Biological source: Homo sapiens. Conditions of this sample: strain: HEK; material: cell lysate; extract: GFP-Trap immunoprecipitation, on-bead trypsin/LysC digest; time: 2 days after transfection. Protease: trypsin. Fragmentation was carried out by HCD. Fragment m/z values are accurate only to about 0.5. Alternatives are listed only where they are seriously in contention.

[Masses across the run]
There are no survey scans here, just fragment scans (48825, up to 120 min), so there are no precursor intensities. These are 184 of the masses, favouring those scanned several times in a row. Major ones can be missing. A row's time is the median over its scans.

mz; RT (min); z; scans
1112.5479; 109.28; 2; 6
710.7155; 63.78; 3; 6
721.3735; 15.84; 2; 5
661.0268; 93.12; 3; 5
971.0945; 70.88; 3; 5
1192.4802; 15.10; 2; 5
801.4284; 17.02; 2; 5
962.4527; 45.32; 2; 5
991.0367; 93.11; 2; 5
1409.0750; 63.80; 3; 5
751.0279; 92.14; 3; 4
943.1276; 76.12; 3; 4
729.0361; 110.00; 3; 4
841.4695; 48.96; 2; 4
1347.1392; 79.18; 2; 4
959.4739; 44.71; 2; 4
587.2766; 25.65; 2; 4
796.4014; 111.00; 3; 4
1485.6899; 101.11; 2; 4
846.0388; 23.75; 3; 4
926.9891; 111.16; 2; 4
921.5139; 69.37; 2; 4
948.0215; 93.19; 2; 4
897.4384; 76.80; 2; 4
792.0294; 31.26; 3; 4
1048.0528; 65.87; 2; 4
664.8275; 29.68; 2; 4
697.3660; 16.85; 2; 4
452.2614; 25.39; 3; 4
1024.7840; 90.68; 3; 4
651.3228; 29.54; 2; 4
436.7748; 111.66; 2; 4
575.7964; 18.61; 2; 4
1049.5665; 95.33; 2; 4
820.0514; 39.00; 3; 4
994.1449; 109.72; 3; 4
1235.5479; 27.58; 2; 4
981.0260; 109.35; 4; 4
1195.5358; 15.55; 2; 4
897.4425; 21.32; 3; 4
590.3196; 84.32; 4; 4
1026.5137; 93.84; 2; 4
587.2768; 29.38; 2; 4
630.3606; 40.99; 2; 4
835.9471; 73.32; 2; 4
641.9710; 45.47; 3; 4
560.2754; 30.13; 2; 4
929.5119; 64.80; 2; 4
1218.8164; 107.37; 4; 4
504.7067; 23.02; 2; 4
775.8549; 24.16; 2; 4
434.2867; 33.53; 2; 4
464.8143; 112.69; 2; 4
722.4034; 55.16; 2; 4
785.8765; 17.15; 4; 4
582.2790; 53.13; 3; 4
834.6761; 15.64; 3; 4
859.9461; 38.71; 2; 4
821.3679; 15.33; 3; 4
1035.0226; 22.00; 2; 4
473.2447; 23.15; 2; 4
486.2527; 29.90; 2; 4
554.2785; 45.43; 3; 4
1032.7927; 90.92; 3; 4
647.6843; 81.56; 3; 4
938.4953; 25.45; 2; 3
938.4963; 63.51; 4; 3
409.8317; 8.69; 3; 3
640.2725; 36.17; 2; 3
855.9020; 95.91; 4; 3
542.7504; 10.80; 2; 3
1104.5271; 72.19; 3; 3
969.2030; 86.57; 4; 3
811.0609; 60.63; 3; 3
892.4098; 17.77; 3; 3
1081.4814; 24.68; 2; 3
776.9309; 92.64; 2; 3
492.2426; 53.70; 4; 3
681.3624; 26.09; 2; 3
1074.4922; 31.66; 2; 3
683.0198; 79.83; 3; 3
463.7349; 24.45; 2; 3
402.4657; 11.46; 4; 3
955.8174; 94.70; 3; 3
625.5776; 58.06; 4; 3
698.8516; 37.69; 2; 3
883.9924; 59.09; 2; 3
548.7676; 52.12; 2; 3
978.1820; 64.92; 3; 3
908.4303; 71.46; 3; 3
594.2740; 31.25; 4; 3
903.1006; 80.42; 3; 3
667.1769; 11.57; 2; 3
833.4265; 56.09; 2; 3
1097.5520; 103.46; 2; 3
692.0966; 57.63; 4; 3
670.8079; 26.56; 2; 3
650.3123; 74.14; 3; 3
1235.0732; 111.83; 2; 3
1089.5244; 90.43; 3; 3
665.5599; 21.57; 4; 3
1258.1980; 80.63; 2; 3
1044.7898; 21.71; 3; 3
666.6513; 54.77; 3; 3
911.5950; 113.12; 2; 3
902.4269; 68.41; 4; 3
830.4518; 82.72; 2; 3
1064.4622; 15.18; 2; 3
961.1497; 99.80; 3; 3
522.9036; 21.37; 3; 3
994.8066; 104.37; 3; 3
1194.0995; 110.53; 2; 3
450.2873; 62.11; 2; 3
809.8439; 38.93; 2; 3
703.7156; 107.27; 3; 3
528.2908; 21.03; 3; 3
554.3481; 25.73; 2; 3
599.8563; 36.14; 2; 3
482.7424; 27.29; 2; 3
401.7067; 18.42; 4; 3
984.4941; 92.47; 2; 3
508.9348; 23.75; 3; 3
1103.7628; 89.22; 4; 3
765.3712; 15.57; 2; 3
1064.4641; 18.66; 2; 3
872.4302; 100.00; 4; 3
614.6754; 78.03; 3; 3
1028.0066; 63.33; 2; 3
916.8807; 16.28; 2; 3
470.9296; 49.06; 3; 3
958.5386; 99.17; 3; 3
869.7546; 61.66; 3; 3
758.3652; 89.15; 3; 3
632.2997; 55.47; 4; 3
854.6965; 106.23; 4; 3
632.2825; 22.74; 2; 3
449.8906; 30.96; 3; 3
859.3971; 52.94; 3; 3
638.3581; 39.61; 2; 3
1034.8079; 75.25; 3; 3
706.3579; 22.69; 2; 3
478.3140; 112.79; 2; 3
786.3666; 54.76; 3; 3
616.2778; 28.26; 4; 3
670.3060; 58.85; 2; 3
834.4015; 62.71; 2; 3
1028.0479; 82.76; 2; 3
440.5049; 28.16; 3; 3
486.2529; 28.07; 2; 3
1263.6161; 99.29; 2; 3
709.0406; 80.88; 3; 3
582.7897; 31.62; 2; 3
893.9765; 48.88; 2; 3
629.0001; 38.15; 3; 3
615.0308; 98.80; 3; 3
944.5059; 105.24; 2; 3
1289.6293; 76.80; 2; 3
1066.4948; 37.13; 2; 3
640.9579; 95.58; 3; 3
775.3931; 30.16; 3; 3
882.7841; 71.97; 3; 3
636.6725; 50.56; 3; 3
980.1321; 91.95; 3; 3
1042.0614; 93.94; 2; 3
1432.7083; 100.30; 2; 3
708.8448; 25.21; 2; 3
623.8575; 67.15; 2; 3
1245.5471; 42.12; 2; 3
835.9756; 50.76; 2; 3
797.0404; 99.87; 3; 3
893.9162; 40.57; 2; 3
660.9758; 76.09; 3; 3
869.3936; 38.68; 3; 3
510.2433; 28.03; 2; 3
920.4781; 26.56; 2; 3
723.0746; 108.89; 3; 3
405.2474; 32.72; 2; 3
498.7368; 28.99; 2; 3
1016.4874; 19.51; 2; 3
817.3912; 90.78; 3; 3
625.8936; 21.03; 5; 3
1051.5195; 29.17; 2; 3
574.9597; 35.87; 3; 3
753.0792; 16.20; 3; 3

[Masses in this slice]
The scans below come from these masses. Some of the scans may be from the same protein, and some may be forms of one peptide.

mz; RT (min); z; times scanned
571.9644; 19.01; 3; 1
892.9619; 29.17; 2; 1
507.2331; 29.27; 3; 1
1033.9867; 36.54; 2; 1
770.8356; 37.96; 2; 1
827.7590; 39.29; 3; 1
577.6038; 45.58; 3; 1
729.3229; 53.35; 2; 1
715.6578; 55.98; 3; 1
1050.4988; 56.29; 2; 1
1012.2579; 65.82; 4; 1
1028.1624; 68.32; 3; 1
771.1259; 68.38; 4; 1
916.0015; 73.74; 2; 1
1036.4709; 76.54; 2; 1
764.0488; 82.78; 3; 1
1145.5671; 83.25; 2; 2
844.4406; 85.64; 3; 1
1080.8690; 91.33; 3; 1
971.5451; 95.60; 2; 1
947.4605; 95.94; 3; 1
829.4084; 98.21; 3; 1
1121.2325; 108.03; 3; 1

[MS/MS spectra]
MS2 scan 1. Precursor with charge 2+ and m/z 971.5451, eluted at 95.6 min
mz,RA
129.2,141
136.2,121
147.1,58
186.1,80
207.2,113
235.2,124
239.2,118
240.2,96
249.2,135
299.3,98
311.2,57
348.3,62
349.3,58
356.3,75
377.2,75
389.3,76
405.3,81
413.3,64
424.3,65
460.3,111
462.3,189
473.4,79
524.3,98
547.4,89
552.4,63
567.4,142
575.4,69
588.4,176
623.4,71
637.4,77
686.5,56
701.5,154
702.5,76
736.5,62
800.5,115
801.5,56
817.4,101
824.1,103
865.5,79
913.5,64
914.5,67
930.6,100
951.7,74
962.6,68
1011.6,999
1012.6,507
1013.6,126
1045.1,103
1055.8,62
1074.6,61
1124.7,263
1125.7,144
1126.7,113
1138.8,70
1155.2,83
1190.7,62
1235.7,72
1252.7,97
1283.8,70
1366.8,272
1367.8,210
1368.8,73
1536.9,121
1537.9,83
Shortlist: {"LVFCLLELLSRHLEEK": "90%", "LYQGINQLPNVIQALEK at M+1": "5%"}
The evidence is split between these peptides.
Protein: Gem-associated protein 5 (GEMIN5, Q8TEQ6)
Identified fragments under the best match: {"129.2": "y1-H2O+", "147.1": "y1+", "405.3": "y3+", "637.4": "y5-H2O+", "800.5": "b7-H2O+", "801.5": "b7-H2O+ isotope", "865.5": "y14++", "913.5": "b8-H2O+", "962.6": "p-H2O++", "1011.6": "y8+", "1012.6": "y8+ isotope", "1124.7": "y9+", "1125.7": "y9+ isotope", "1235.7": "y10-H2O+", "1366.8": "y11+", "1367.8": "y11+ isotope"}

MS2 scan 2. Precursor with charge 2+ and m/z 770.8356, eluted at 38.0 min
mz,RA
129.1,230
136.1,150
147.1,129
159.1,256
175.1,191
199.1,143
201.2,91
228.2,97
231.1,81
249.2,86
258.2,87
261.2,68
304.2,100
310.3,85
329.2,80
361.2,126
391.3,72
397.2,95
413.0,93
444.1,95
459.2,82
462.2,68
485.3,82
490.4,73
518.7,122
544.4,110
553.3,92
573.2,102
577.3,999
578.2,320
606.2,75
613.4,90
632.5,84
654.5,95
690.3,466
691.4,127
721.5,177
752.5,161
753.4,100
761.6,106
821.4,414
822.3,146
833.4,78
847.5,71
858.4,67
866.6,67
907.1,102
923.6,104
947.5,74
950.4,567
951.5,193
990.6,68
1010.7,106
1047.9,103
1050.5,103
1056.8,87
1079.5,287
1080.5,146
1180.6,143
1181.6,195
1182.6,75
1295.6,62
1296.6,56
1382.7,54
Shortlist: {"ASSDTEEMLPCTTR": "90%"}
Protein: Rotatin (RTTN, Q86VV8)
Identified fragments: {"159.1": "b2+", "175.1": "y1+", "228.2": "b3-H2O+", "258.2": "y2-H2O+", "361.2": "b4+", "444.1": "b5-H2O+", "573.2": "b6-H2O+", "577.3": "y5+", "578.2": "y5+ isotope", "690.3": "y6+", "691.4": "y6+ isotope", "821.4": "y7+", "822.3": "y7+ isotope", "833.4": "b8-H2O+", "947.5": "b9-NH3+", "950.4": "y8+", "951.5": "y8+ isotope", "1079.5": "y9+", "1080.5": "y9+ isotope", "1180.6": "y10+", "1295.6": "y11+", "1296.6": "y11+ isotope", "1382.7": "y12+"}

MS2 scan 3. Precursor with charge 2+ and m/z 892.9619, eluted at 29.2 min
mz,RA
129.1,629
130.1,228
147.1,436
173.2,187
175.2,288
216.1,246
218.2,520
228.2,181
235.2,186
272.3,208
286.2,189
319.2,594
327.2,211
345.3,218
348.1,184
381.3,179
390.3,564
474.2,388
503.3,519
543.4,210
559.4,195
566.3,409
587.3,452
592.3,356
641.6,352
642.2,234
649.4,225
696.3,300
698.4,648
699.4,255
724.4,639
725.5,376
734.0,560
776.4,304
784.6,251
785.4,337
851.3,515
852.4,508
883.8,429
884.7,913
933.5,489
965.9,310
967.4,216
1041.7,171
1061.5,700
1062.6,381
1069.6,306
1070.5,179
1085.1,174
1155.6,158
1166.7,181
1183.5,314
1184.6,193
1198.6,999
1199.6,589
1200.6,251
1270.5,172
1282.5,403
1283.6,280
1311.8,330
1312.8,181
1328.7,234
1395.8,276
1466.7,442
Shortlist: {"SKEELHQDCLVLATAK": "90%"}
Protein: Gem-associated protein 5 (GEMIN5, Q8TEQ6)
Identified fragments: {"129.1": "y1-H2O+", "147.1": "y1+", "216.1": "b2+", "218.2": "y2+", "319.2": "y3+", "327.2": "b3-H2O+", "345.3": "b3+", "390.3": "y4+", "474.2": "b4+", "503.3": "y5+", "559.4": "a5+", "587.3": "b5+", "592.3": "b10++", "698.4": "b12++ or y7-NH3+", "724.4": "b6+", "725.5": "b6+ isotope", "734.0": "b13++", "784.6": "b14++", "785.4": "y14++", "883.8": "p-H2O++", "933.5": "y9+", "967.4": "b8+", "1061.5": "y10+", "1062.6": "y10+ isotope", "1155.6": "a10+", "1183.5": "b10+", "1184.6": "b10+ isotope", "1198.6": "y11+", "1199.6": "y11+ isotope", "1282.5": "b11+", "1283.6": "b11+ isotope", "1311.8": "y12+", "1312.8": "y12+ isotope", "1395.8": "b12+", "1466.7": "b13+"}

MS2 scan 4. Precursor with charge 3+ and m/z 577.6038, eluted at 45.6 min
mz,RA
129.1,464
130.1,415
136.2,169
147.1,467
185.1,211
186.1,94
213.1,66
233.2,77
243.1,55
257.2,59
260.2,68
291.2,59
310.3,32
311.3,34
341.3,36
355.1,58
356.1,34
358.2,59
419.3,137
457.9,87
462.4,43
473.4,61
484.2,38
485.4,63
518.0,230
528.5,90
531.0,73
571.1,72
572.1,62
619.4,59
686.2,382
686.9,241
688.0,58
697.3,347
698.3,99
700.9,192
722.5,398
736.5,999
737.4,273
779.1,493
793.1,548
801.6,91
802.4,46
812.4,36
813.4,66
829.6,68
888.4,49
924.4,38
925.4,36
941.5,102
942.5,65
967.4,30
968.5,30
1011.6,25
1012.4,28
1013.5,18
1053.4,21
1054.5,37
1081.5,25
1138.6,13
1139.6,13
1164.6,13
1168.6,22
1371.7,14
Shortlist: {"RFDYDWERECAIK": "90%"}
Protein: Ubiquitin carboxyl-terminal hydrolase 9X (USP9X, Q93008) (or a close relative)
Identified fragments: {"129.1": "a1+ or y1-H2O+", "136.2": "imm. Y", "147.1": "y1+", "243.1": "y2-NH3+", "260.2": "y2+", "419.3": "b3+", "518.0": "y8++", "697.3": "b5+", "698.3": "b5+ isotope", "700.9": "b10++", "736.5": "b11++", "779.1": "y12-H2O++", "793.1": "b12++", "1012.4": "b7+", "1013.5": "b7+ isotope", "1168.6": "b8+"}

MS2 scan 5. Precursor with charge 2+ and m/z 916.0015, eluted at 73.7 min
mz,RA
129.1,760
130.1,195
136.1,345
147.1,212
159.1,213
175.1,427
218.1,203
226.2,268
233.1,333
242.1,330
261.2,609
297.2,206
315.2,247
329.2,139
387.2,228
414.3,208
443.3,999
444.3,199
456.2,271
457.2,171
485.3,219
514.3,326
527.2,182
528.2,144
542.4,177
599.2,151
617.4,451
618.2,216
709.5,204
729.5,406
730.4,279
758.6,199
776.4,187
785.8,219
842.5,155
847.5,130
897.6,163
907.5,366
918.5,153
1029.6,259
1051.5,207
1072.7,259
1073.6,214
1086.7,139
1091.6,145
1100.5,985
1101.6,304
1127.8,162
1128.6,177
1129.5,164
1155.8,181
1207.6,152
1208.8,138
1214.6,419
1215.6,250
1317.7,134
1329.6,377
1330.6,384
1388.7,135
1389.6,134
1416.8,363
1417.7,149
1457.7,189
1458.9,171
Shortlist: {"FLLKDGQLWLCAPQAK": "90%"}
Protein: Ubiquitin carboxyl-terminal hydrolase 9X (USP9X, Q93008) (or a close relative)
Identified fragments: {"129.1": "y1-H2O+", "147.1": "y1+", "159.1": "imm. W", "218.1": "y2+", "233.1": "a2+", "261.2": "b2+", "329.2": "y3-NH3+", "443.3": "y4+", "444.3": "y4+ isotope", "485.3": "b4-NH3+", "514.3": "y5+", "617.4": "y6+ or b5+", "729.5": "y13++", "730.4": "y7+", "842.5": "y15++", "1029.6": "y9+", "1214.6": "y11+", "1215.6": "y11+ isotope", "1317.7": "b11+", "1329.6": "y12+", "1330.6": "y12+ isotope", "1388.7": "b12+", "1389.6": "b12+ isotope", "1457.7": "y13+", "1458.9": "y13+ isotope"}

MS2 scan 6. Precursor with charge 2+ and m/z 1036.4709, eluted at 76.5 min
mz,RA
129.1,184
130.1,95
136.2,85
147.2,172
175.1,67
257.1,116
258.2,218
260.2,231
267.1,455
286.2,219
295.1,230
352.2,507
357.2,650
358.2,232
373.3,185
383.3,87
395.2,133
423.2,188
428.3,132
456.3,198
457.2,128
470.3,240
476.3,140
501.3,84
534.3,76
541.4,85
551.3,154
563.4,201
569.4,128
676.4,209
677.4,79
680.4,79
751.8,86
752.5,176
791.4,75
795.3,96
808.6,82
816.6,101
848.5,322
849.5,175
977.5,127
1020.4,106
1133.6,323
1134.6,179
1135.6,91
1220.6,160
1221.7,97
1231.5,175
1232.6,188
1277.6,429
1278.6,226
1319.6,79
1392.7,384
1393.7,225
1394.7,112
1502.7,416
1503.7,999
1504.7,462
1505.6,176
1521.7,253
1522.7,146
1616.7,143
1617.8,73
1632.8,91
Shortlist: {"MYGAQEDGSVGEGDLSCILK": "90%"}
Protein: Lysophosphatidylcholine acyltransferase 1 (LPCAT1, Q8NF37)
Identified fragments: {"129.1": "y1-H2O+", "136.2": "imm. Y", "147.2": "y1+", "260.2": "y2+", "267.1": "a2+", "295.1": "b2+", "352.2": "b3+", "373.3": "y3+", "395.2": "a4+", "423.2": "b4+", "476.3": "y4+", "534.3": "b5-NH3+", "551.3": "b5+", "563.4": "y5+", "676.4": "y6+", "677.4": "y6+ isotope", "680.4": "b6+", "752.5": "y15-H2O++", "791.4": "y7+", "795.3": "b7+", "848.5": "y8+", "849.5": "y8+ isotope", "977.5": "y9+", "1020.4": "b10-H2O+", "1133.6": "y11+", "1134.6": "y11+ isotope", "1220.6": "y12+", "1221.7": "y12+ isotope", "1277.6": "y13+", "1278.6": "y13+ isotope", "1392.7": "y14+", "1393.7": "y14+ isotope", "1503.7": "y15-H2O+", "1504.7": "y15-H2O+ isotope", "1521.7": "y15+", "1522.7": "y15+ isotope", "1632.8": "y16-NH3+"}

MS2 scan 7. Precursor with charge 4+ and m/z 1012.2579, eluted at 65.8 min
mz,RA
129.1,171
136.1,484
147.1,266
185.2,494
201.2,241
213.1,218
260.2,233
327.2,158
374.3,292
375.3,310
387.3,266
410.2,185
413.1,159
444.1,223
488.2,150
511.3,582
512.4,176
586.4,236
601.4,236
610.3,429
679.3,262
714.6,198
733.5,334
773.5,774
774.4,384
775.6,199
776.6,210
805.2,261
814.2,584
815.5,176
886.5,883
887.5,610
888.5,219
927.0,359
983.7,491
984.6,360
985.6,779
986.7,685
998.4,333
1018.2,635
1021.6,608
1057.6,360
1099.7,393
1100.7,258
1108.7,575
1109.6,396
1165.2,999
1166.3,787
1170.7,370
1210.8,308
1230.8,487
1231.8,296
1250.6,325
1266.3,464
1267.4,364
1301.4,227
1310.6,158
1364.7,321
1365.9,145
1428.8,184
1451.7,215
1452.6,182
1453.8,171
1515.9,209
Shortlist: {"LVNTISWHHEHGSQPELSYLMASGSNNAVIYVHNLK": "99%"}
Protein: Gem-associated protein 5 (GEMIN5, Q8TEQ6)
Identified fragments: {"129.1": "y1-H2O+", "136.1": "imm. Y", "147.1": "y1+", "185.2": "a2+", "213.1": "b2+", "260.2": "y2+", "327.2": "b3+", "374.3": "y3+", "387.3": "y6++", "410.2": "b4-H2O+", "444.1": "y7++", "511.3": "y4+", "512.4": "y4+ isotope", "610.3": "y5+", "773.5": "y6+", "774.4": "y6+ isotope", "886.5": "y7+", "887.5": "y7+ isotope", "927.0": "b16++", "983.7": "b17++", "985.6": "y8+", "1099.7": "b19-H2O++", "1108.7": "b19++", "1165.2": "b20++", "1170.7": "y10+", "1210.8": "y22++", "1230.8": "b21++", "1266.3": "b22++", "1428.8": "y13+", "1515.9": "y14+"}

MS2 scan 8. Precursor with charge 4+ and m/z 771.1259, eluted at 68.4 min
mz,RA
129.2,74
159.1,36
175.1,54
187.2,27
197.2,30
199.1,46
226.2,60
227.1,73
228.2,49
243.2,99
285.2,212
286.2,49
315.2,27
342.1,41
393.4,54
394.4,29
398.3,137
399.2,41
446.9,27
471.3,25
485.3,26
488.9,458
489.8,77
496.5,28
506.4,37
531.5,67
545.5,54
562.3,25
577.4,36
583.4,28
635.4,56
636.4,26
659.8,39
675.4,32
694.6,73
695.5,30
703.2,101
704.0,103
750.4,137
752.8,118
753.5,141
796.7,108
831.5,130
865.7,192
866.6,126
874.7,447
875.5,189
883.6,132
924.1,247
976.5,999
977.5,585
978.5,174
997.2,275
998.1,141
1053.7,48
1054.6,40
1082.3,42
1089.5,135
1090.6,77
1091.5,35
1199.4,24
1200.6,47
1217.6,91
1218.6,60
Shortlist: {"FHIYNGTRPCESVSSSVQLPEDELFAR": "90%"}
Protein: Ubiquitin carboxyl-terminal hydrolase 9X (USP9X, Q93008)
Identified fragments: {"175.1": "y1+", "197.2": "y3++", "285.2": "b2+", "393.4": "y3+", "398.3": "b3+", "399.2": "b3+ isotope", "488.9": "y8++", "506.4": "y4+", "545.5": "y9++", "635.4": "y5+", "636.4": "y5+ isotope", "659.8": "b11++", "675.4": "b5+", "750.4": "y6+", "752.8": "b13++", "796.7": "b14++", "874.7": "b16-H2O++", "883.6": "b16++", "924.1": "b17-H2O++", "976.5": "y8+", "977.5": "y8+ isotope", "997.2": "b18++", "1053.7": "b19++", "1089.5": "y9+", "1090.6": "y9+ isotope", "1200.6": "y10-NH3+", "1217.6": "y10+", "1218.6": "y10+ isotope"}

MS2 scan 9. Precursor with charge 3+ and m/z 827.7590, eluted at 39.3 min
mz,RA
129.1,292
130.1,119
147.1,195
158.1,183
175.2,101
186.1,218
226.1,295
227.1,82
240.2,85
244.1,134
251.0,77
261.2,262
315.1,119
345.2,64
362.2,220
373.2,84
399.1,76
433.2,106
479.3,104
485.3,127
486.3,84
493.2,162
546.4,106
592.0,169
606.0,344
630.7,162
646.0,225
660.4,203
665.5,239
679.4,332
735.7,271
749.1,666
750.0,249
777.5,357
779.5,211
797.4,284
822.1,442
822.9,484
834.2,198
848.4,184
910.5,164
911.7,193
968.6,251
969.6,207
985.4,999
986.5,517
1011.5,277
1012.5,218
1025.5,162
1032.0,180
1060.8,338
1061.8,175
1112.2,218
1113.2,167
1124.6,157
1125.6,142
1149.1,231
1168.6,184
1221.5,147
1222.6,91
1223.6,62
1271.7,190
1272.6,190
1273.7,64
Shortlist: {"NAEYVRDHPQFLTLHNLATNK": "99%"}
Protein: FAST kinase domain-containing protein 1, mitochondrial (FASTKD1, Q53R41)
Identified fragments: {"129.1": "y1-H2O+", "147.1": "y1+", "158.1": "a2+", "186.1": "b2+", "244.1": "y2-NH3+", "261.2": "y2+", "315.1": "b3+", "345.2": "y3-NH3+", "362.2": "y3+", "399.1": "y7++", "433.2": "y4+", "493.2": "b8++", "546.4": "y5+", "606.0": "b10++", "660.4": "y6+", "679.4": "b11++", "749.1": "y13++", "777.5": "b13-H2O++", "797.4": "y7+", "822.1": "p-H2O+++", "848.4": "b7+", "910.5": "y8+", "911.7": "b15++", "968.6": "b16++", "985.4": "b8+", "986.5": "b8+ isotope", "1011.5": "y9+", "1012.5": "y9+ isotope", "1060.8": "b18++", "1124.6": "y10+", "1149.1": "y19++", "1168.6": "b20++", "1271.7": "y11+", "1272.6": "y11+ isotope"}

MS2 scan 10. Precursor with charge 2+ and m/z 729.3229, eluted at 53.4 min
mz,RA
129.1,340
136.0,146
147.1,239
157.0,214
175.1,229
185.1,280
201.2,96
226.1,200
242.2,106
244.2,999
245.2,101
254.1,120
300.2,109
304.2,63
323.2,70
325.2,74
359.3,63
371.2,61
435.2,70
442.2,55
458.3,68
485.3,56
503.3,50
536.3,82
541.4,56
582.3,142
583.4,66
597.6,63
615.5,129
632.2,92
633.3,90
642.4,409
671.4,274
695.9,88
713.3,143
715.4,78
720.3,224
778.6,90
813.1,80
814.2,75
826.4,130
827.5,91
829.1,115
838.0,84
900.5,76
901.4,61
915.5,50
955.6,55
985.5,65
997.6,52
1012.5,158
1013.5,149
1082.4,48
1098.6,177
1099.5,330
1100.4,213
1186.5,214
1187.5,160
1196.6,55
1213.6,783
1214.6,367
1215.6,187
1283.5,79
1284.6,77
Shortlist: {"SSPSSGELMFMER": "99%"}
Protein: Zinc finger FYVE domain-containing protein 26 (ZFYVE26, Q68DK2)
Identified fragments: {"147.1": "a2+", "157.0": "b2-H2O+", "175.1": "b2+ or y1+", "244.2": "a3+", "254.1": "b3-H2O+", "304.2": "y2+", "359.3": "b4+", "435.2": "y3+", "485.3": "b6-H2O+", "503.3": "b6+", "541.4": "y9-H2O++", "582.3": "y4+", "583.4": "y4+ isotope", "632.2": "b7+", "642.4": "y11++", "713.3": "y5+", "720.3": "p-H2O++", "826.4": "y6+", "955.6": "y7+", "1012.5": "y8+", "1082.4": "y9-NH3+", "1099.5": "y9+", "1100.4": "y9+ isotope", "1186.5": "y10+", "1187.5": "y10+ isotope"}

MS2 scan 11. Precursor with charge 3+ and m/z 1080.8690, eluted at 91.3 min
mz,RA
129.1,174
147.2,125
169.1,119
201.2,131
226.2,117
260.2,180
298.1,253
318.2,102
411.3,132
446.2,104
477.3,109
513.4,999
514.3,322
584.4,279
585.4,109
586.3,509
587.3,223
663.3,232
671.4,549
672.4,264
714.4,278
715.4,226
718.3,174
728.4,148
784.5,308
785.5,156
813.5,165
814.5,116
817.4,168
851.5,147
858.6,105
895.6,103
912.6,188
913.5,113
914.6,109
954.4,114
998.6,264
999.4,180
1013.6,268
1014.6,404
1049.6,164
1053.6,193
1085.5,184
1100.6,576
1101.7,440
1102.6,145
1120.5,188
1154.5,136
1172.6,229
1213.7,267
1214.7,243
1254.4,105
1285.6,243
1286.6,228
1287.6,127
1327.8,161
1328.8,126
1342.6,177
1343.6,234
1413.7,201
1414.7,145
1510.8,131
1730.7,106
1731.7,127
Shortlist: {"YRDLDSTFSSLGASDDPAELSTQLSAPGVLK": "99%"}
Protein: Ras-associating and dilute domain-containing protein (RADIL, Q96JH8)
Identified fragments: {"129.1": "y1-H2O+", "147.2": "y1+", "260.2": "y2+", "513.4": "y5+", "514.3": "y5+ isotope", "584.4": "y6+", "585.4": "y6+ isotope", "663.3": "b5+", "671.4": "y7+", "672.4": "y7+ isotope", "784.5": "y8+", "785.5": "y8+ isotope", "813.5": "y16++", "851.5": "b7+", "895.6": "y9-NH3+", "912.6": "y9+", "913.5": "y9+ isotope", "998.6": "b8+", "999.4": "b8+ isotope", "1013.6": "y10+", "1014.6": "b19++", "1085.5": "b9+", "1100.6": "y11+", "1101.7": "y11+ isotope", "1154.5": "b10-H2O+", "1172.6": "b10+", "1213.7": "y12+", "1214.7": "y12+ isotope", "1285.6": "b11+ or b24++", "1342.6": "b12+", "1413.7": "b13+", "1414.7": "b13+ isotope", "1510.8": "y15+", "1730.7": "b16+", "1731.7": "b16+ isotope"}

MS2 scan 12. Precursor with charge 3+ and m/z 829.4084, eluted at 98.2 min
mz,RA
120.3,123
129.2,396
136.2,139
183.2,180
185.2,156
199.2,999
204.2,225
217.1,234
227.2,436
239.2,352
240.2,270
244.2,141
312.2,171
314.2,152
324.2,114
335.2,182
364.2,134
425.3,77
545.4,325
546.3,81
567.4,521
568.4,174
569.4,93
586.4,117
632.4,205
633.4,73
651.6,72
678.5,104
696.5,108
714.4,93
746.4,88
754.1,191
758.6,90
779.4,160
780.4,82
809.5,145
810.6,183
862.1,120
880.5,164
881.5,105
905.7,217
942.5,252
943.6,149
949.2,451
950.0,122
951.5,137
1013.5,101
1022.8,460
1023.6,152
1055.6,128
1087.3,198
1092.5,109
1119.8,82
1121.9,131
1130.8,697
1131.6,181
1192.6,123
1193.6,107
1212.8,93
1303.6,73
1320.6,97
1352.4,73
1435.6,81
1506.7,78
Shortlist: {"LLSEFSSCLADQHLYFSPLMGK": "90%"}
Protein: FAST kinase domain-containing protein 1, mitochondrial (FASTKD1, Q53R41)
Identified fragments: {"129.2": "y1-H2O+", "136.2": "imm. Y", "199.2": "a2+", "204.2": "y2+", "227.2": "b2+", "314.2": "b3+", "335.2": "y3+", "425.3": "b4-H2O+", "545.4": "y5+", "546.3": "y5+ isotope", "632.4": "y6+", "633.4": "y6+ isotope", "746.4": "b7-H2O+", "754.1": "y13++ or y20+++", "779.4": "y7+", "780.4": "y7+ isotope", "810.6": "y14++", "862.1": "y15++", "905.7": "y16++", "942.5": "y8+", "943.6": "y8+ isotope", "949.2": "y17++", "1013.5": "y18-H2O++", "1022.8": "y18++", "1055.6": "y9+", "1087.3": "y19++", "1130.8": "y20++", "1192.6": "y10+", "1193.6": "y10+ isotope", "1303.6": "y11-NH3+", "1320.6": "y11+", "1435.6": "y12+", "1506.7": "y13+"}

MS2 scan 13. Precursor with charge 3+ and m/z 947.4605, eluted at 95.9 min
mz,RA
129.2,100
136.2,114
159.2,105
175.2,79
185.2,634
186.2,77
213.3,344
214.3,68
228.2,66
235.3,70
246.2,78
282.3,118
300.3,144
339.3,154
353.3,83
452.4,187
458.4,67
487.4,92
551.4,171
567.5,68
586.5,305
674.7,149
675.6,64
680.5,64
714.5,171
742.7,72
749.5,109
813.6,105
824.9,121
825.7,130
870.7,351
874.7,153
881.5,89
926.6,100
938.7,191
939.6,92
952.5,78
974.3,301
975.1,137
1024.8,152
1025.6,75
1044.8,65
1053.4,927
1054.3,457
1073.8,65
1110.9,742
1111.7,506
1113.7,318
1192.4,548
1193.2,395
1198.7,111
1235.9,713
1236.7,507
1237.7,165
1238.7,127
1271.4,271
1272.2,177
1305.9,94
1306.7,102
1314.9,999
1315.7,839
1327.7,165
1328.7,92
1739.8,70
Shortlist: {"LVSASYDGTAQVWDALREEPLCNFR": "90%"}
Protein: Gem-associated protein 5 (GEMIN5, Q8TEQ6)
Identified fragments: {"136.2": "imm. Y", "159.2": "imm. W", "175.2": "y1+", "185.2": "a2+", "213.3": "b2+", "282.3": "b3-H2O+", "300.3": "b3+", "353.3": "b4-H2O+", "458.4": "b5+", "674.7": "y11++", "749.5": "y6+", "824.9": "y13++", "874.7": "y14++", "938.7": "y15++", "974.3": "y16++", "1024.8": "y17++", "1053.4": "y18++", "1110.9": "y19++", "1192.4": "y20++", "1235.9": "y21++", "1271.4": "y22++", "1305.9": "y23-H2O++ or y23-NH3++", "1314.9": "y23++"}

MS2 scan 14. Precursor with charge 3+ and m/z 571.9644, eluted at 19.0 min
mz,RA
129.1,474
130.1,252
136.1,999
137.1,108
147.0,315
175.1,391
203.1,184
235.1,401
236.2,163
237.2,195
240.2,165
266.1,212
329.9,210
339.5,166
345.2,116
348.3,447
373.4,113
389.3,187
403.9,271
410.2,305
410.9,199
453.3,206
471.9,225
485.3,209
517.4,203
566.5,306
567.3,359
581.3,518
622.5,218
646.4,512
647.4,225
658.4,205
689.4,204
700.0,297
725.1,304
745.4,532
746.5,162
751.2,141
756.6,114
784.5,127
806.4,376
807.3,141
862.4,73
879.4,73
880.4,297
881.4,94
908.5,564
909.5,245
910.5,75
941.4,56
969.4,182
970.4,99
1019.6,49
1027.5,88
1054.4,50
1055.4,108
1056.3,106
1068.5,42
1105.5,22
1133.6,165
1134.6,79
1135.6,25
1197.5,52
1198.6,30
Shortlist: {"DSLHQPQYVEKLEK": "99%"}
Protein: Ubiquitin carboxyl-terminal hydrolase 9X (USP9X, Q93008) (or a close relative)
Identified fragments: {"129.1": "y1-H2O+", "136.1": "imm. Y", "147.0": "y1+", "175.1": "a2+", "203.1": "b2+", "373.4": "y6++", "389.3": "y3+", "403.9": "b7++", "453.3": "b4+", "485.3": "b8++", "517.4": "y4+", "567.3": "y9++", "581.3": "b5+", "622.5": "y10-H2O++", "646.4": "y5+", "647.4": "y5+ isotope", "700.0": "y11++", "745.4": "y6+", "746.5": "y6+ isotope", "756.6": "y12++", "784.5": "b13++", "806.4": "b7+", "807.3": "b7+ isotope", "908.5": "y7+", "909.5": "y7+ isotope", "941.4": "a8+", "969.4": "b8+", "970.4": "b8+ isotope", "1019.6": "y8-NH3+", "1068.5": "b9+", "1133.6": "y9+", "1134.6": "y9+ isotope", "1197.5": "b10+", "1198.6": "b10+ isotope"}

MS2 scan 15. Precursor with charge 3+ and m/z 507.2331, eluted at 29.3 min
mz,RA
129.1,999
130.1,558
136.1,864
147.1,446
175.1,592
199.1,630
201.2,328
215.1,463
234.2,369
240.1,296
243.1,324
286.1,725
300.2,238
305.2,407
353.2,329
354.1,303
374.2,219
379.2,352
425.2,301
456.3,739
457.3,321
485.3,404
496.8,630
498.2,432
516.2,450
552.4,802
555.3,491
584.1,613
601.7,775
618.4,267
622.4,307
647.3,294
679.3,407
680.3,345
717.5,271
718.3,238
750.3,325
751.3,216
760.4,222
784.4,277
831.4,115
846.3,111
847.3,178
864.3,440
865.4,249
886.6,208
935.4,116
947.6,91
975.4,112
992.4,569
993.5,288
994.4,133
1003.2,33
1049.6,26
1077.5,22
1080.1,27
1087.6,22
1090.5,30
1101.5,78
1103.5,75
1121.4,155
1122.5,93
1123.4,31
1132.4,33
Shortlist: {"GDLLEGANAYHCEK": "90%"}
Protein: Ubiquitin carboxyl-terminal hydrolase 9X (USP9X, Q93008) (or a close relative)
Identified fragments: {"129.1": "y1-H2O+", "136.1": "imm. Y", "147.1": "y1+", "286.1": "b3+", "379.2": "y3+", "496.8": "y9++", "516.2": "y4+", "679.3": "y5+", "750.3": "y6+", "846.3": "y7-H2O+", "847.3": "y7-NH3+", "864.3": "y7+", "865.4": "y7+ isotope", "935.4": "y8+", "975.4": "y9-NH3+", "992.4": "y9+", "993.5": "y9+ isotope", "1103.5": "y10-H2O+", "1121.4": "y10+", "1122.5": "y10+ isotope"}

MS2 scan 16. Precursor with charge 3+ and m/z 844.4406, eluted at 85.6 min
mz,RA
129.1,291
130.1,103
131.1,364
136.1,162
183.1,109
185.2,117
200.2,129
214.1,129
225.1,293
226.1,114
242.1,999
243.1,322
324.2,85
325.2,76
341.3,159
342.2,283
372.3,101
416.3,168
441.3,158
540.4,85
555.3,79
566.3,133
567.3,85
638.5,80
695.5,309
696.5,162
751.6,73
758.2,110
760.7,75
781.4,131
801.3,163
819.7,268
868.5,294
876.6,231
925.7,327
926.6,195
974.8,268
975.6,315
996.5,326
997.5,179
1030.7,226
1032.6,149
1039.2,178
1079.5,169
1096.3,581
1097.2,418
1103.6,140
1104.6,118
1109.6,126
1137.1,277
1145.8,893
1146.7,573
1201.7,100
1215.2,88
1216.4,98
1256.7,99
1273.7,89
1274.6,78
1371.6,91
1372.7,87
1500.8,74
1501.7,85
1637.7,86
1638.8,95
Shortlist: {"LQVNQVVIHEDFIQSCFDRLK": "90%"}
Protein: Ubiquitin carboxyl-terminal hydrolase 9X (USP9X, Q93008)
Identified fragments: {"129.1": "y1-H2O+", "214.1": "a2+", "225.1": "b2-NH3+", "242.1": "b2+", "324.2": "b3-NH3+", "341.3": "b3+", "416.3": "y3+", "566.3": "b5-NH3+", "638.5": "b11++", "758.2": "b19+++ or y19-H2O+++", "781.4": "y6+ or b7+", "819.7": "y13++", "868.5": "y7+", "925.7": "y15++", "974.8": "y16++", "996.5": "y8+", "997.5": "y8+ isotope", "1039.2": "y17++", "1096.3": "y18++", "1109.6": "y9+", "1145.8": "y19++", "1256.7": "y10+", "1371.6": "y11+", "1372.7": "y11+ isotope", "1500.8": "y12+", "1501.7": "y12+ isotope", "1637.7": "y13+", "1638.8": "y13+ isotope"}

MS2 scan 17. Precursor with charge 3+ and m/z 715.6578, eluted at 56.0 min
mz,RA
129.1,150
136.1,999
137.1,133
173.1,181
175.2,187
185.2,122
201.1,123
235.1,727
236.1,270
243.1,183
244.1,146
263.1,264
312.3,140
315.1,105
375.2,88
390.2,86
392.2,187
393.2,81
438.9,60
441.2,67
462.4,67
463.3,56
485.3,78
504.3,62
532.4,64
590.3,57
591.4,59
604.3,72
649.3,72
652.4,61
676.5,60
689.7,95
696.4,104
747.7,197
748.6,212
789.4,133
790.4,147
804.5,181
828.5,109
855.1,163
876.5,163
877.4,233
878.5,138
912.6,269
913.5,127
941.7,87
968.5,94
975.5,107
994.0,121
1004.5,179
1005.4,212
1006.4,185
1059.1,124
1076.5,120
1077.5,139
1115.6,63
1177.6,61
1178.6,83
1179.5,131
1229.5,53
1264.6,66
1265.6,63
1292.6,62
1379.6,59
Shortlist: {"ASYDTLCVLDGDKDSVNCAR": "90%"}
Protein: Ubiquitin carboxyl-terminal hydrolase 9X (USP9X, Q93008)
Identified fragments: {"136.1": "imm. Y", "175.2": "y1+", "504.3": "y9++", "532.4": "b10-H2O++", "590.3": "y11++", "649.3": "y6+", "696.4": "y13++", "747.7": "y14++", "804.5": "y15++", "855.1": "y16++", "912.6": "y17++", "941.7": "b18-H2O++", "994.0": "y18++", "1179.5": "y11+", "1292.6": "y12+"}

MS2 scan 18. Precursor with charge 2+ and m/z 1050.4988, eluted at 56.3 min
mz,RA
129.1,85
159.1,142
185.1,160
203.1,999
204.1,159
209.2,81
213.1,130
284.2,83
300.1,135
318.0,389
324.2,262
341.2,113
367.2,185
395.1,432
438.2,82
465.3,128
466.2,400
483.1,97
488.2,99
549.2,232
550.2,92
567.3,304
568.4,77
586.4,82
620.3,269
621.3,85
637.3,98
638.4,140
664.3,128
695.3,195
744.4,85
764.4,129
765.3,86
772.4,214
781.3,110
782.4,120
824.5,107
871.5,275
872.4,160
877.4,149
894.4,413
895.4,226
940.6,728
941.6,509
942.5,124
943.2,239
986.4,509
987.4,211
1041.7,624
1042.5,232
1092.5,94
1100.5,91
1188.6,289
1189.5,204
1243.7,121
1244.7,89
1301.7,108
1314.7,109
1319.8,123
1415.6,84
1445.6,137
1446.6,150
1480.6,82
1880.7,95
Shortlist: {"QPDAATAGSLPTKGDSWVDPS": "90%"}
Protein: Atypical kinase COQ8B, mitochondrial (COQ8B, Q96D53)
Identified fragments: {"159.1": "imm. W", "185.1": "y2-H2O+", "203.1": "y2+", "209.2": "b2-NH3+", "300.1": "y3-H2O+", "318.0": "y3+", "324.2": "b3-NH3+", "341.2": "b3+", "395.1": "b4-NH3+", "465.3": "b5-H2O+", "466.2": "b5-NH3+", "483.1": "b5+", "567.3": "b6-NH3+", "568.4": "b6-NH3+ isotope", "637.3": "b7-H2O+", "638.4": "b7-NH3+", "695.3": "b8-NH3+", "781.3": "b9-H2O+", "782.4": "b9-NH3+", "894.4": "b10-H2O+", "940.6": "b19-H2O++", "986.4": "y20++", "1041.7": "p-H2O++", "1092.5": "b12-H2O+", "1188.6": "y11+", "1189.5": "y11+ isotope", "1301.7": "y12+", "1445.6": "y14+", "1446.6": "y14+ isotope", "1480.6": "b16-NH3+", "1880.7": "b19-NH3+"}

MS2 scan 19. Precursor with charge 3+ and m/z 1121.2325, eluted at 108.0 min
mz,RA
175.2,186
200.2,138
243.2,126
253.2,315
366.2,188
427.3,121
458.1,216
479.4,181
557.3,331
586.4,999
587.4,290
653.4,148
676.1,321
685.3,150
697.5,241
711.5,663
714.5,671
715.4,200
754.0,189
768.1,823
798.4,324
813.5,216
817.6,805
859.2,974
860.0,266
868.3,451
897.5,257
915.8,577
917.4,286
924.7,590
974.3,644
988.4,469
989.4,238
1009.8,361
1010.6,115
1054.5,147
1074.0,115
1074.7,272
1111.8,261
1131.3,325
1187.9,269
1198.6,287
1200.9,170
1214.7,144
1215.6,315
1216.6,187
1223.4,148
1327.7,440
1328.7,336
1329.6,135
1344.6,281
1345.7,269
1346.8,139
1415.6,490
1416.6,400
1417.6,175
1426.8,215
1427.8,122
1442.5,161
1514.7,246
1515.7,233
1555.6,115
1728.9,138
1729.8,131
Shortlist: {"HDLINQLQHNHALVTLVAENLATYMESMR": "99%"}
Protein: Ubiquitin carboxyl-terminal hydrolase 9X (USP9X, Q93008)
Identified fragments: {"175.2": "y1+", "253.2": "b2+", "366.2": "b3+", "479.4": "b4+", "653.4": "y5+", "676.1": "b11++", "711.5": "b12++", "768.1": "b13++", "817.6": "b14++", "859.2": "b15-H2O++", "868.3": "b15++", "917.4": "y7+", "924.7": "b16++", "974.3": "b17++", "988.4": "y8+", "989.4": "y8+ isotope", "1009.8": "b18++", "1074.0": "b19++", "1131.3": "b20++", "1187.9": "b21++", "1200.9": "y21++", "1215.6": "y10+", "1216.6": "y10+ isotope", "1223.4": "b22++", "1344.6": "y11+", "1345.7": "y11+ isotope", "1415.6": "y12+", "1416.6": "y12+ isotope", "1442.5": "y25++", "1514.7": "y13+", "1515.7": "y13+ isotope", "1555.6": "y27++", "1728.9": "y15+", "1729.8": "y15+ isotope"}

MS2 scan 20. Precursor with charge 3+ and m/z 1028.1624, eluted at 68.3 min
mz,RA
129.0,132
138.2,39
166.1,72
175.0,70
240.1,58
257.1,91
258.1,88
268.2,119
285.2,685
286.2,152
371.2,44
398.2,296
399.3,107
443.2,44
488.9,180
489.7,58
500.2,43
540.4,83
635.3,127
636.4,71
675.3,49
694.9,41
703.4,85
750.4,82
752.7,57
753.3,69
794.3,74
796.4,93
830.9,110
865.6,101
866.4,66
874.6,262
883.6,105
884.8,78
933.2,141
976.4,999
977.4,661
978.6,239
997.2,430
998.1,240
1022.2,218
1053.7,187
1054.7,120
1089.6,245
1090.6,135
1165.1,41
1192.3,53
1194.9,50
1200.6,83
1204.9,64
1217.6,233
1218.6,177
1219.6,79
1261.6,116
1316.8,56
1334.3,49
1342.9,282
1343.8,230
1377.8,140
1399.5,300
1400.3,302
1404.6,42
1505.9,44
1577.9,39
Shortlist: {"FHIYNGTRPCESVSSSVQLPEDELFAR at M+1": "35%", "something unlisted": "65%"}
Protein: Ubiquitin carboxyl-terminal hydrolase 9X (USP9X, Q93008), if the peptide is right
Identified fragments: {"175.0": "y1+", "257.1": "a2+", "285.2": "b2+", "398.2": "b3+", "399.3": "b3+ isotope", "488.9": "y8++", "635.3": "y5+", "675.3": "b5+", "703.4": "b12++", "750.4": "y6+", "753.3": "b13++", "796.4": "b14++", "874.6": "b16-H2O++", "883.6": "b16++", "933.2": "b17++ or y25+++", "976.4": "y8+", "977.4": "y8+ isotope", "997.2": "b18++", "1022.2": "p-H2O+++", "1053.7": "b19++", "1089.6": "y9+", "1090.6": "y9+ isotope", "1200.6": "y10-NH3+", "1217.6": "y10+", "1218.6": "y10+ isotope", "1316.8": "y11+", "1342.9": "y24++", "1399.5": "y25++", "1577.9": "y14+"}

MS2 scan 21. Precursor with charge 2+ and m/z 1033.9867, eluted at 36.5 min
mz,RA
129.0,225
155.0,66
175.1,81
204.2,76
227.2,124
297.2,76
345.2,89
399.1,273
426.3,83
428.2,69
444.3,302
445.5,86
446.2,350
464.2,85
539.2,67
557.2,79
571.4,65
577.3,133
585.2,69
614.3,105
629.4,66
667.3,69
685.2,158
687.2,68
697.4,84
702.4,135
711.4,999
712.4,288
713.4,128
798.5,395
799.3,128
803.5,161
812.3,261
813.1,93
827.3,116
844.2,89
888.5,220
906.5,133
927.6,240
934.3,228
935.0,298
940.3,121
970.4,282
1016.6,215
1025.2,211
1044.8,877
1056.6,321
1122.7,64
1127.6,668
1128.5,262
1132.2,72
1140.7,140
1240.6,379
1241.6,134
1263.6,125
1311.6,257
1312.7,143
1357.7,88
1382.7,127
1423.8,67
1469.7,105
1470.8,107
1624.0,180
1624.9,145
Shortlist: {"GAAPEGDSAALAEESPPAPSSR": "99%"}
Protein: Ras-associating and dilute domain-containing protein (RADIL, Q96JH8)
Identified fragments: {"129.0": "b2+", "175.1": "y1+", "297.2": "b4+", "426.3": "b5+", "428.2": "y4-H2O+", "446.2": "y4+", "614.3": "y6+", "667.3": "b8-H2O+", "685.2": "b8+", "711.4": "y7+", "712.4": "y7+ isotope", "798.5": "y8+", "827.3": "b10+", "927.6": "y9+", "934.3": "y19++", "940.3": "b11+", "1025.2": "p-H2O++", "1056.6": "y10+", "1122.7": "b13-H2O+", "1127.6": "y11+", "1128.5": "y11+ isotope", "1240.6": "y12+", "1241.6": "y12+ isotope", "1311.6": "y13+", "1312.7": "y13+ isotope", "1382.7": "y14+", "1469.7": "y15+", "1470.8": "y15+ isotope"}

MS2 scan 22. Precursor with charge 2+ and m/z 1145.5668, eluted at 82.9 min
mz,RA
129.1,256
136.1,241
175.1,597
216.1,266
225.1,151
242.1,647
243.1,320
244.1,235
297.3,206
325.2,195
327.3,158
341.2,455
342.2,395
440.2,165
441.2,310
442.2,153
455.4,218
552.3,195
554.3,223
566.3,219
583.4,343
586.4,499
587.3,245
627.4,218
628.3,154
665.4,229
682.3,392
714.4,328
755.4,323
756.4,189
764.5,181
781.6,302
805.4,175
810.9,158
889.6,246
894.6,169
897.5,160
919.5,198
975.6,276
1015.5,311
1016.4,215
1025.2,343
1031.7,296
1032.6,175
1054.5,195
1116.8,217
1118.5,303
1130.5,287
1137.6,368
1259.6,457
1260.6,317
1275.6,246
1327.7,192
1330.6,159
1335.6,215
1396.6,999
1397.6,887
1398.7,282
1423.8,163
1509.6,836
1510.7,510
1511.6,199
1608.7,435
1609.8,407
Relative to scan 16, this peptide measures about 241.18 Da lighter. Recurring here: that scan's b2+ and b3+. Shifted by that mass: scan 16's y3+ to 175.1 (y1+ here), y7+ to 627.4 (y5+ here), y8+ to 755.4 (y6+ here), y10+ to 1015.5 (y8+ here), y11+ to 1130.5 (y9+ here).
Shortlist: {"LQVNQVVIHEDFIQSCFDR": "90%"}
Protein: Ubiquitin carboxyl-terminal hydrolase 9X (USP9X, Q93008)
Identified fragments: {"175.1": "y1+", "225.1": "b2-NH3+", "242.1": "b2+", "341.2": "b3+", "455.4": "b4+", "566.3": "b5-NH3+", "583.4": "b5+", "627.4": "y5+", "665.4": "b6-NH3+", "682.3": "b6+", "755.4": "y6+", "756.4": "y6+ isotope", "764.5": "b7-NH3+", "781.6": "b7+", "894.6": "b8+", "975.6": "y16++", "1015.5": "y8+", "1016.4": "y8+ isotope", "1025.2": "y17++", "1031.7": "b9+", "1032.6": "b9+ isotope", "1130.5": "y9+", "1259.6": "y10+", "1260.6": "y10+ isotope", "1275.6": "b11+", "1396.6": "y11+", "1397.6": "y11+ isotope", "1509.6": "y12+", "1510.7": "y12+ isotope", "1608.7": "y13+", "1609.8": "y13+ isotope"}

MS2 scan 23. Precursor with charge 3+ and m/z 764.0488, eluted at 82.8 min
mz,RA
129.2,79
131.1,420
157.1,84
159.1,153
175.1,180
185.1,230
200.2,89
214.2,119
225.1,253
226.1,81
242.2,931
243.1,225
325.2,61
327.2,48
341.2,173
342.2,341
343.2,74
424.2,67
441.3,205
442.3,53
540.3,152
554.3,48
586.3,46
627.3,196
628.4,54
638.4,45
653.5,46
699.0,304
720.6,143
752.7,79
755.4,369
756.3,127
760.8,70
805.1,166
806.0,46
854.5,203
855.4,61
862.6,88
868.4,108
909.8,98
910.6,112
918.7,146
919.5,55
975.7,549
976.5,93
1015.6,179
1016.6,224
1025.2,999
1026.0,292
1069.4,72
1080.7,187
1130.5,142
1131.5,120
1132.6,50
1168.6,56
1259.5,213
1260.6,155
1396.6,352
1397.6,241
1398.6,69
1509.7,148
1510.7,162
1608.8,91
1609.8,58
Same neutral mass as scan 22, in a different charge state and at about the same time. Shared peaks include scan 22's y8+, y9+, y10+, y11+, y12+, y13+, y16++ and y17++.
Shortlist: {"LQVNQVVIHEDFIQSCFDR": "90%"}
Protein: Ubiquitin carboxyl-terminal hydrolase 9X (USP9X, Q93008)
Identified fragments: {"157.1": "y1-H2O+", "175.1": "y1+", "214.2": "a2+", "225.1": "b2-NH3+", "242.2": "b2+", "341.2": "b3+", "342.2": "b6++", "540.3": "y4+", "627.3": "y5+", "628.4": "y5+ isotope", "638.4": "b11++", "699.0": "y11++", "755.4": "y6+ or y12++", "805.1": "y13++", "854.5": "y14++", "868.4": "y7+", "918.7": "y15++ or b16-H2O++", "975.7": "y16++", "1015.6": "y8+", "1025.2": "y17++", "1130.5": "y9+", "1131.5": "y9+ isotope", "1259.5": "y10+", "1260.6": "y10+ isotope", "1396.6": "y11+", "1397.6": "y11+ isotope", "1509.7": "y12+", "1510.7": "y12+ isotope", "1608.8": "y13+", "1609.8": "y13+ isotope"}

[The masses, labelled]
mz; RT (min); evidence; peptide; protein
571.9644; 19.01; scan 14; DSLHQPQYVEKLEK; USP9X (or a close relative)
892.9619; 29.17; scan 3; SKEELHQDCLVLATAK; GEMIN5
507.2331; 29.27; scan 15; GDLLEGANAYHCEK; USP9X (or a close relative)
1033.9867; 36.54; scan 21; GAAPEGDSAALAEESPPAPSSR; RADIL
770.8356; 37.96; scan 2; ASSDTEEMLPCTTR; RTTN
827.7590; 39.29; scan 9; NAEYVRDHPQFLTLHNLATNK; FASTKD1
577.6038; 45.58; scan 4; RFDYDWERECAIK; USP9X (or a close relative)
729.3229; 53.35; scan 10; SSPSSGELMFMER; ZFYVE26
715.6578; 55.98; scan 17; ASYDTLCVLDGDKDSVNCAR; USP9X
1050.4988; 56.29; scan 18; QPDAATAGSLPTKGDSWVDPS; COQ8B
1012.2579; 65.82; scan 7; LVNTISWHHEHGSQPELSYLMASGSNNAVIYVHNLK; GEMIN5
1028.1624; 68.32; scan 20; FHIYNGTRPCESVSSSVQLPEDELFAR at M+1 (only a guess); USP9X, if the peptide is right
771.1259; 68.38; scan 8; FHIYNGTRPCESVSSSVQLPEDELFAR; USP9X
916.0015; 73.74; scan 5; FLLKDGQLWLCAPQAK; USP9X (or a close relative)
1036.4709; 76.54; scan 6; MYGAQEDGSVGEGDLSCILK; LPCAT1
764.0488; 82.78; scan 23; LQVNQVVIHEDFIQSCFDR; USP9X
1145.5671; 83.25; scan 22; LQVNQVVIHEDFIQSCFDR; USP9X
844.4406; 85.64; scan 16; LQVNQVVIHEDFIQSCFDRLK; USP9X
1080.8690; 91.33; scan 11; YRDLDSTFSSLGASDDPAELSTQLSAPGVLK; RADIL
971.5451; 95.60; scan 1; LVFCLLELLSRHLEEK; GEMIN5
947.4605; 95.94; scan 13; LVSASYDGTAQVWDALREEPLCNFR; GEMIN5
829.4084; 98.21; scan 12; LLSEFSSCLADQHLYFSPLMGK; FASTKD1
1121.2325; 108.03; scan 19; HDLINQLQHNHALVTLVAENLATYMESMR; USP9X

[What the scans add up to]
- Scans 1, 3, 7 and 13: 4 peptides of Gem-associated protein 5 (GEMIN5, Q8TEQ6). These scans cover residues 580-615, 655-679, 859-874 and 1119-1134 of its 1508 residues.
- Scans 4, 5, 8, 14, 15, 16, 17, 19, 22 and 23: 9 peptides of Ubiquitin carboxyl-terminal hydrolase 9X (USP9X, Q93008). These scans cover residues 184-210, 402-415, 600-628, 663-678, 804-844, 1760-1773 and 1799-1811 of its 2554 residues. 4 of the peptides could also come from a close relative. Scan 20 may belong here too.
- Scans 9 and 12: 2 peptides of FAST kinase domain-containing protein 1, mitochondrial (FASTKD1, Q53R41). These scans cover residues 88-108 and 154-175 of its 847 residues.
- Scans 11 and 21: 2 peptides of Ras-associating and dilute domain-containing protein (RADIL, Q96JH8). These scans cover residues 36-66 and 943-964 of its 1075 residues.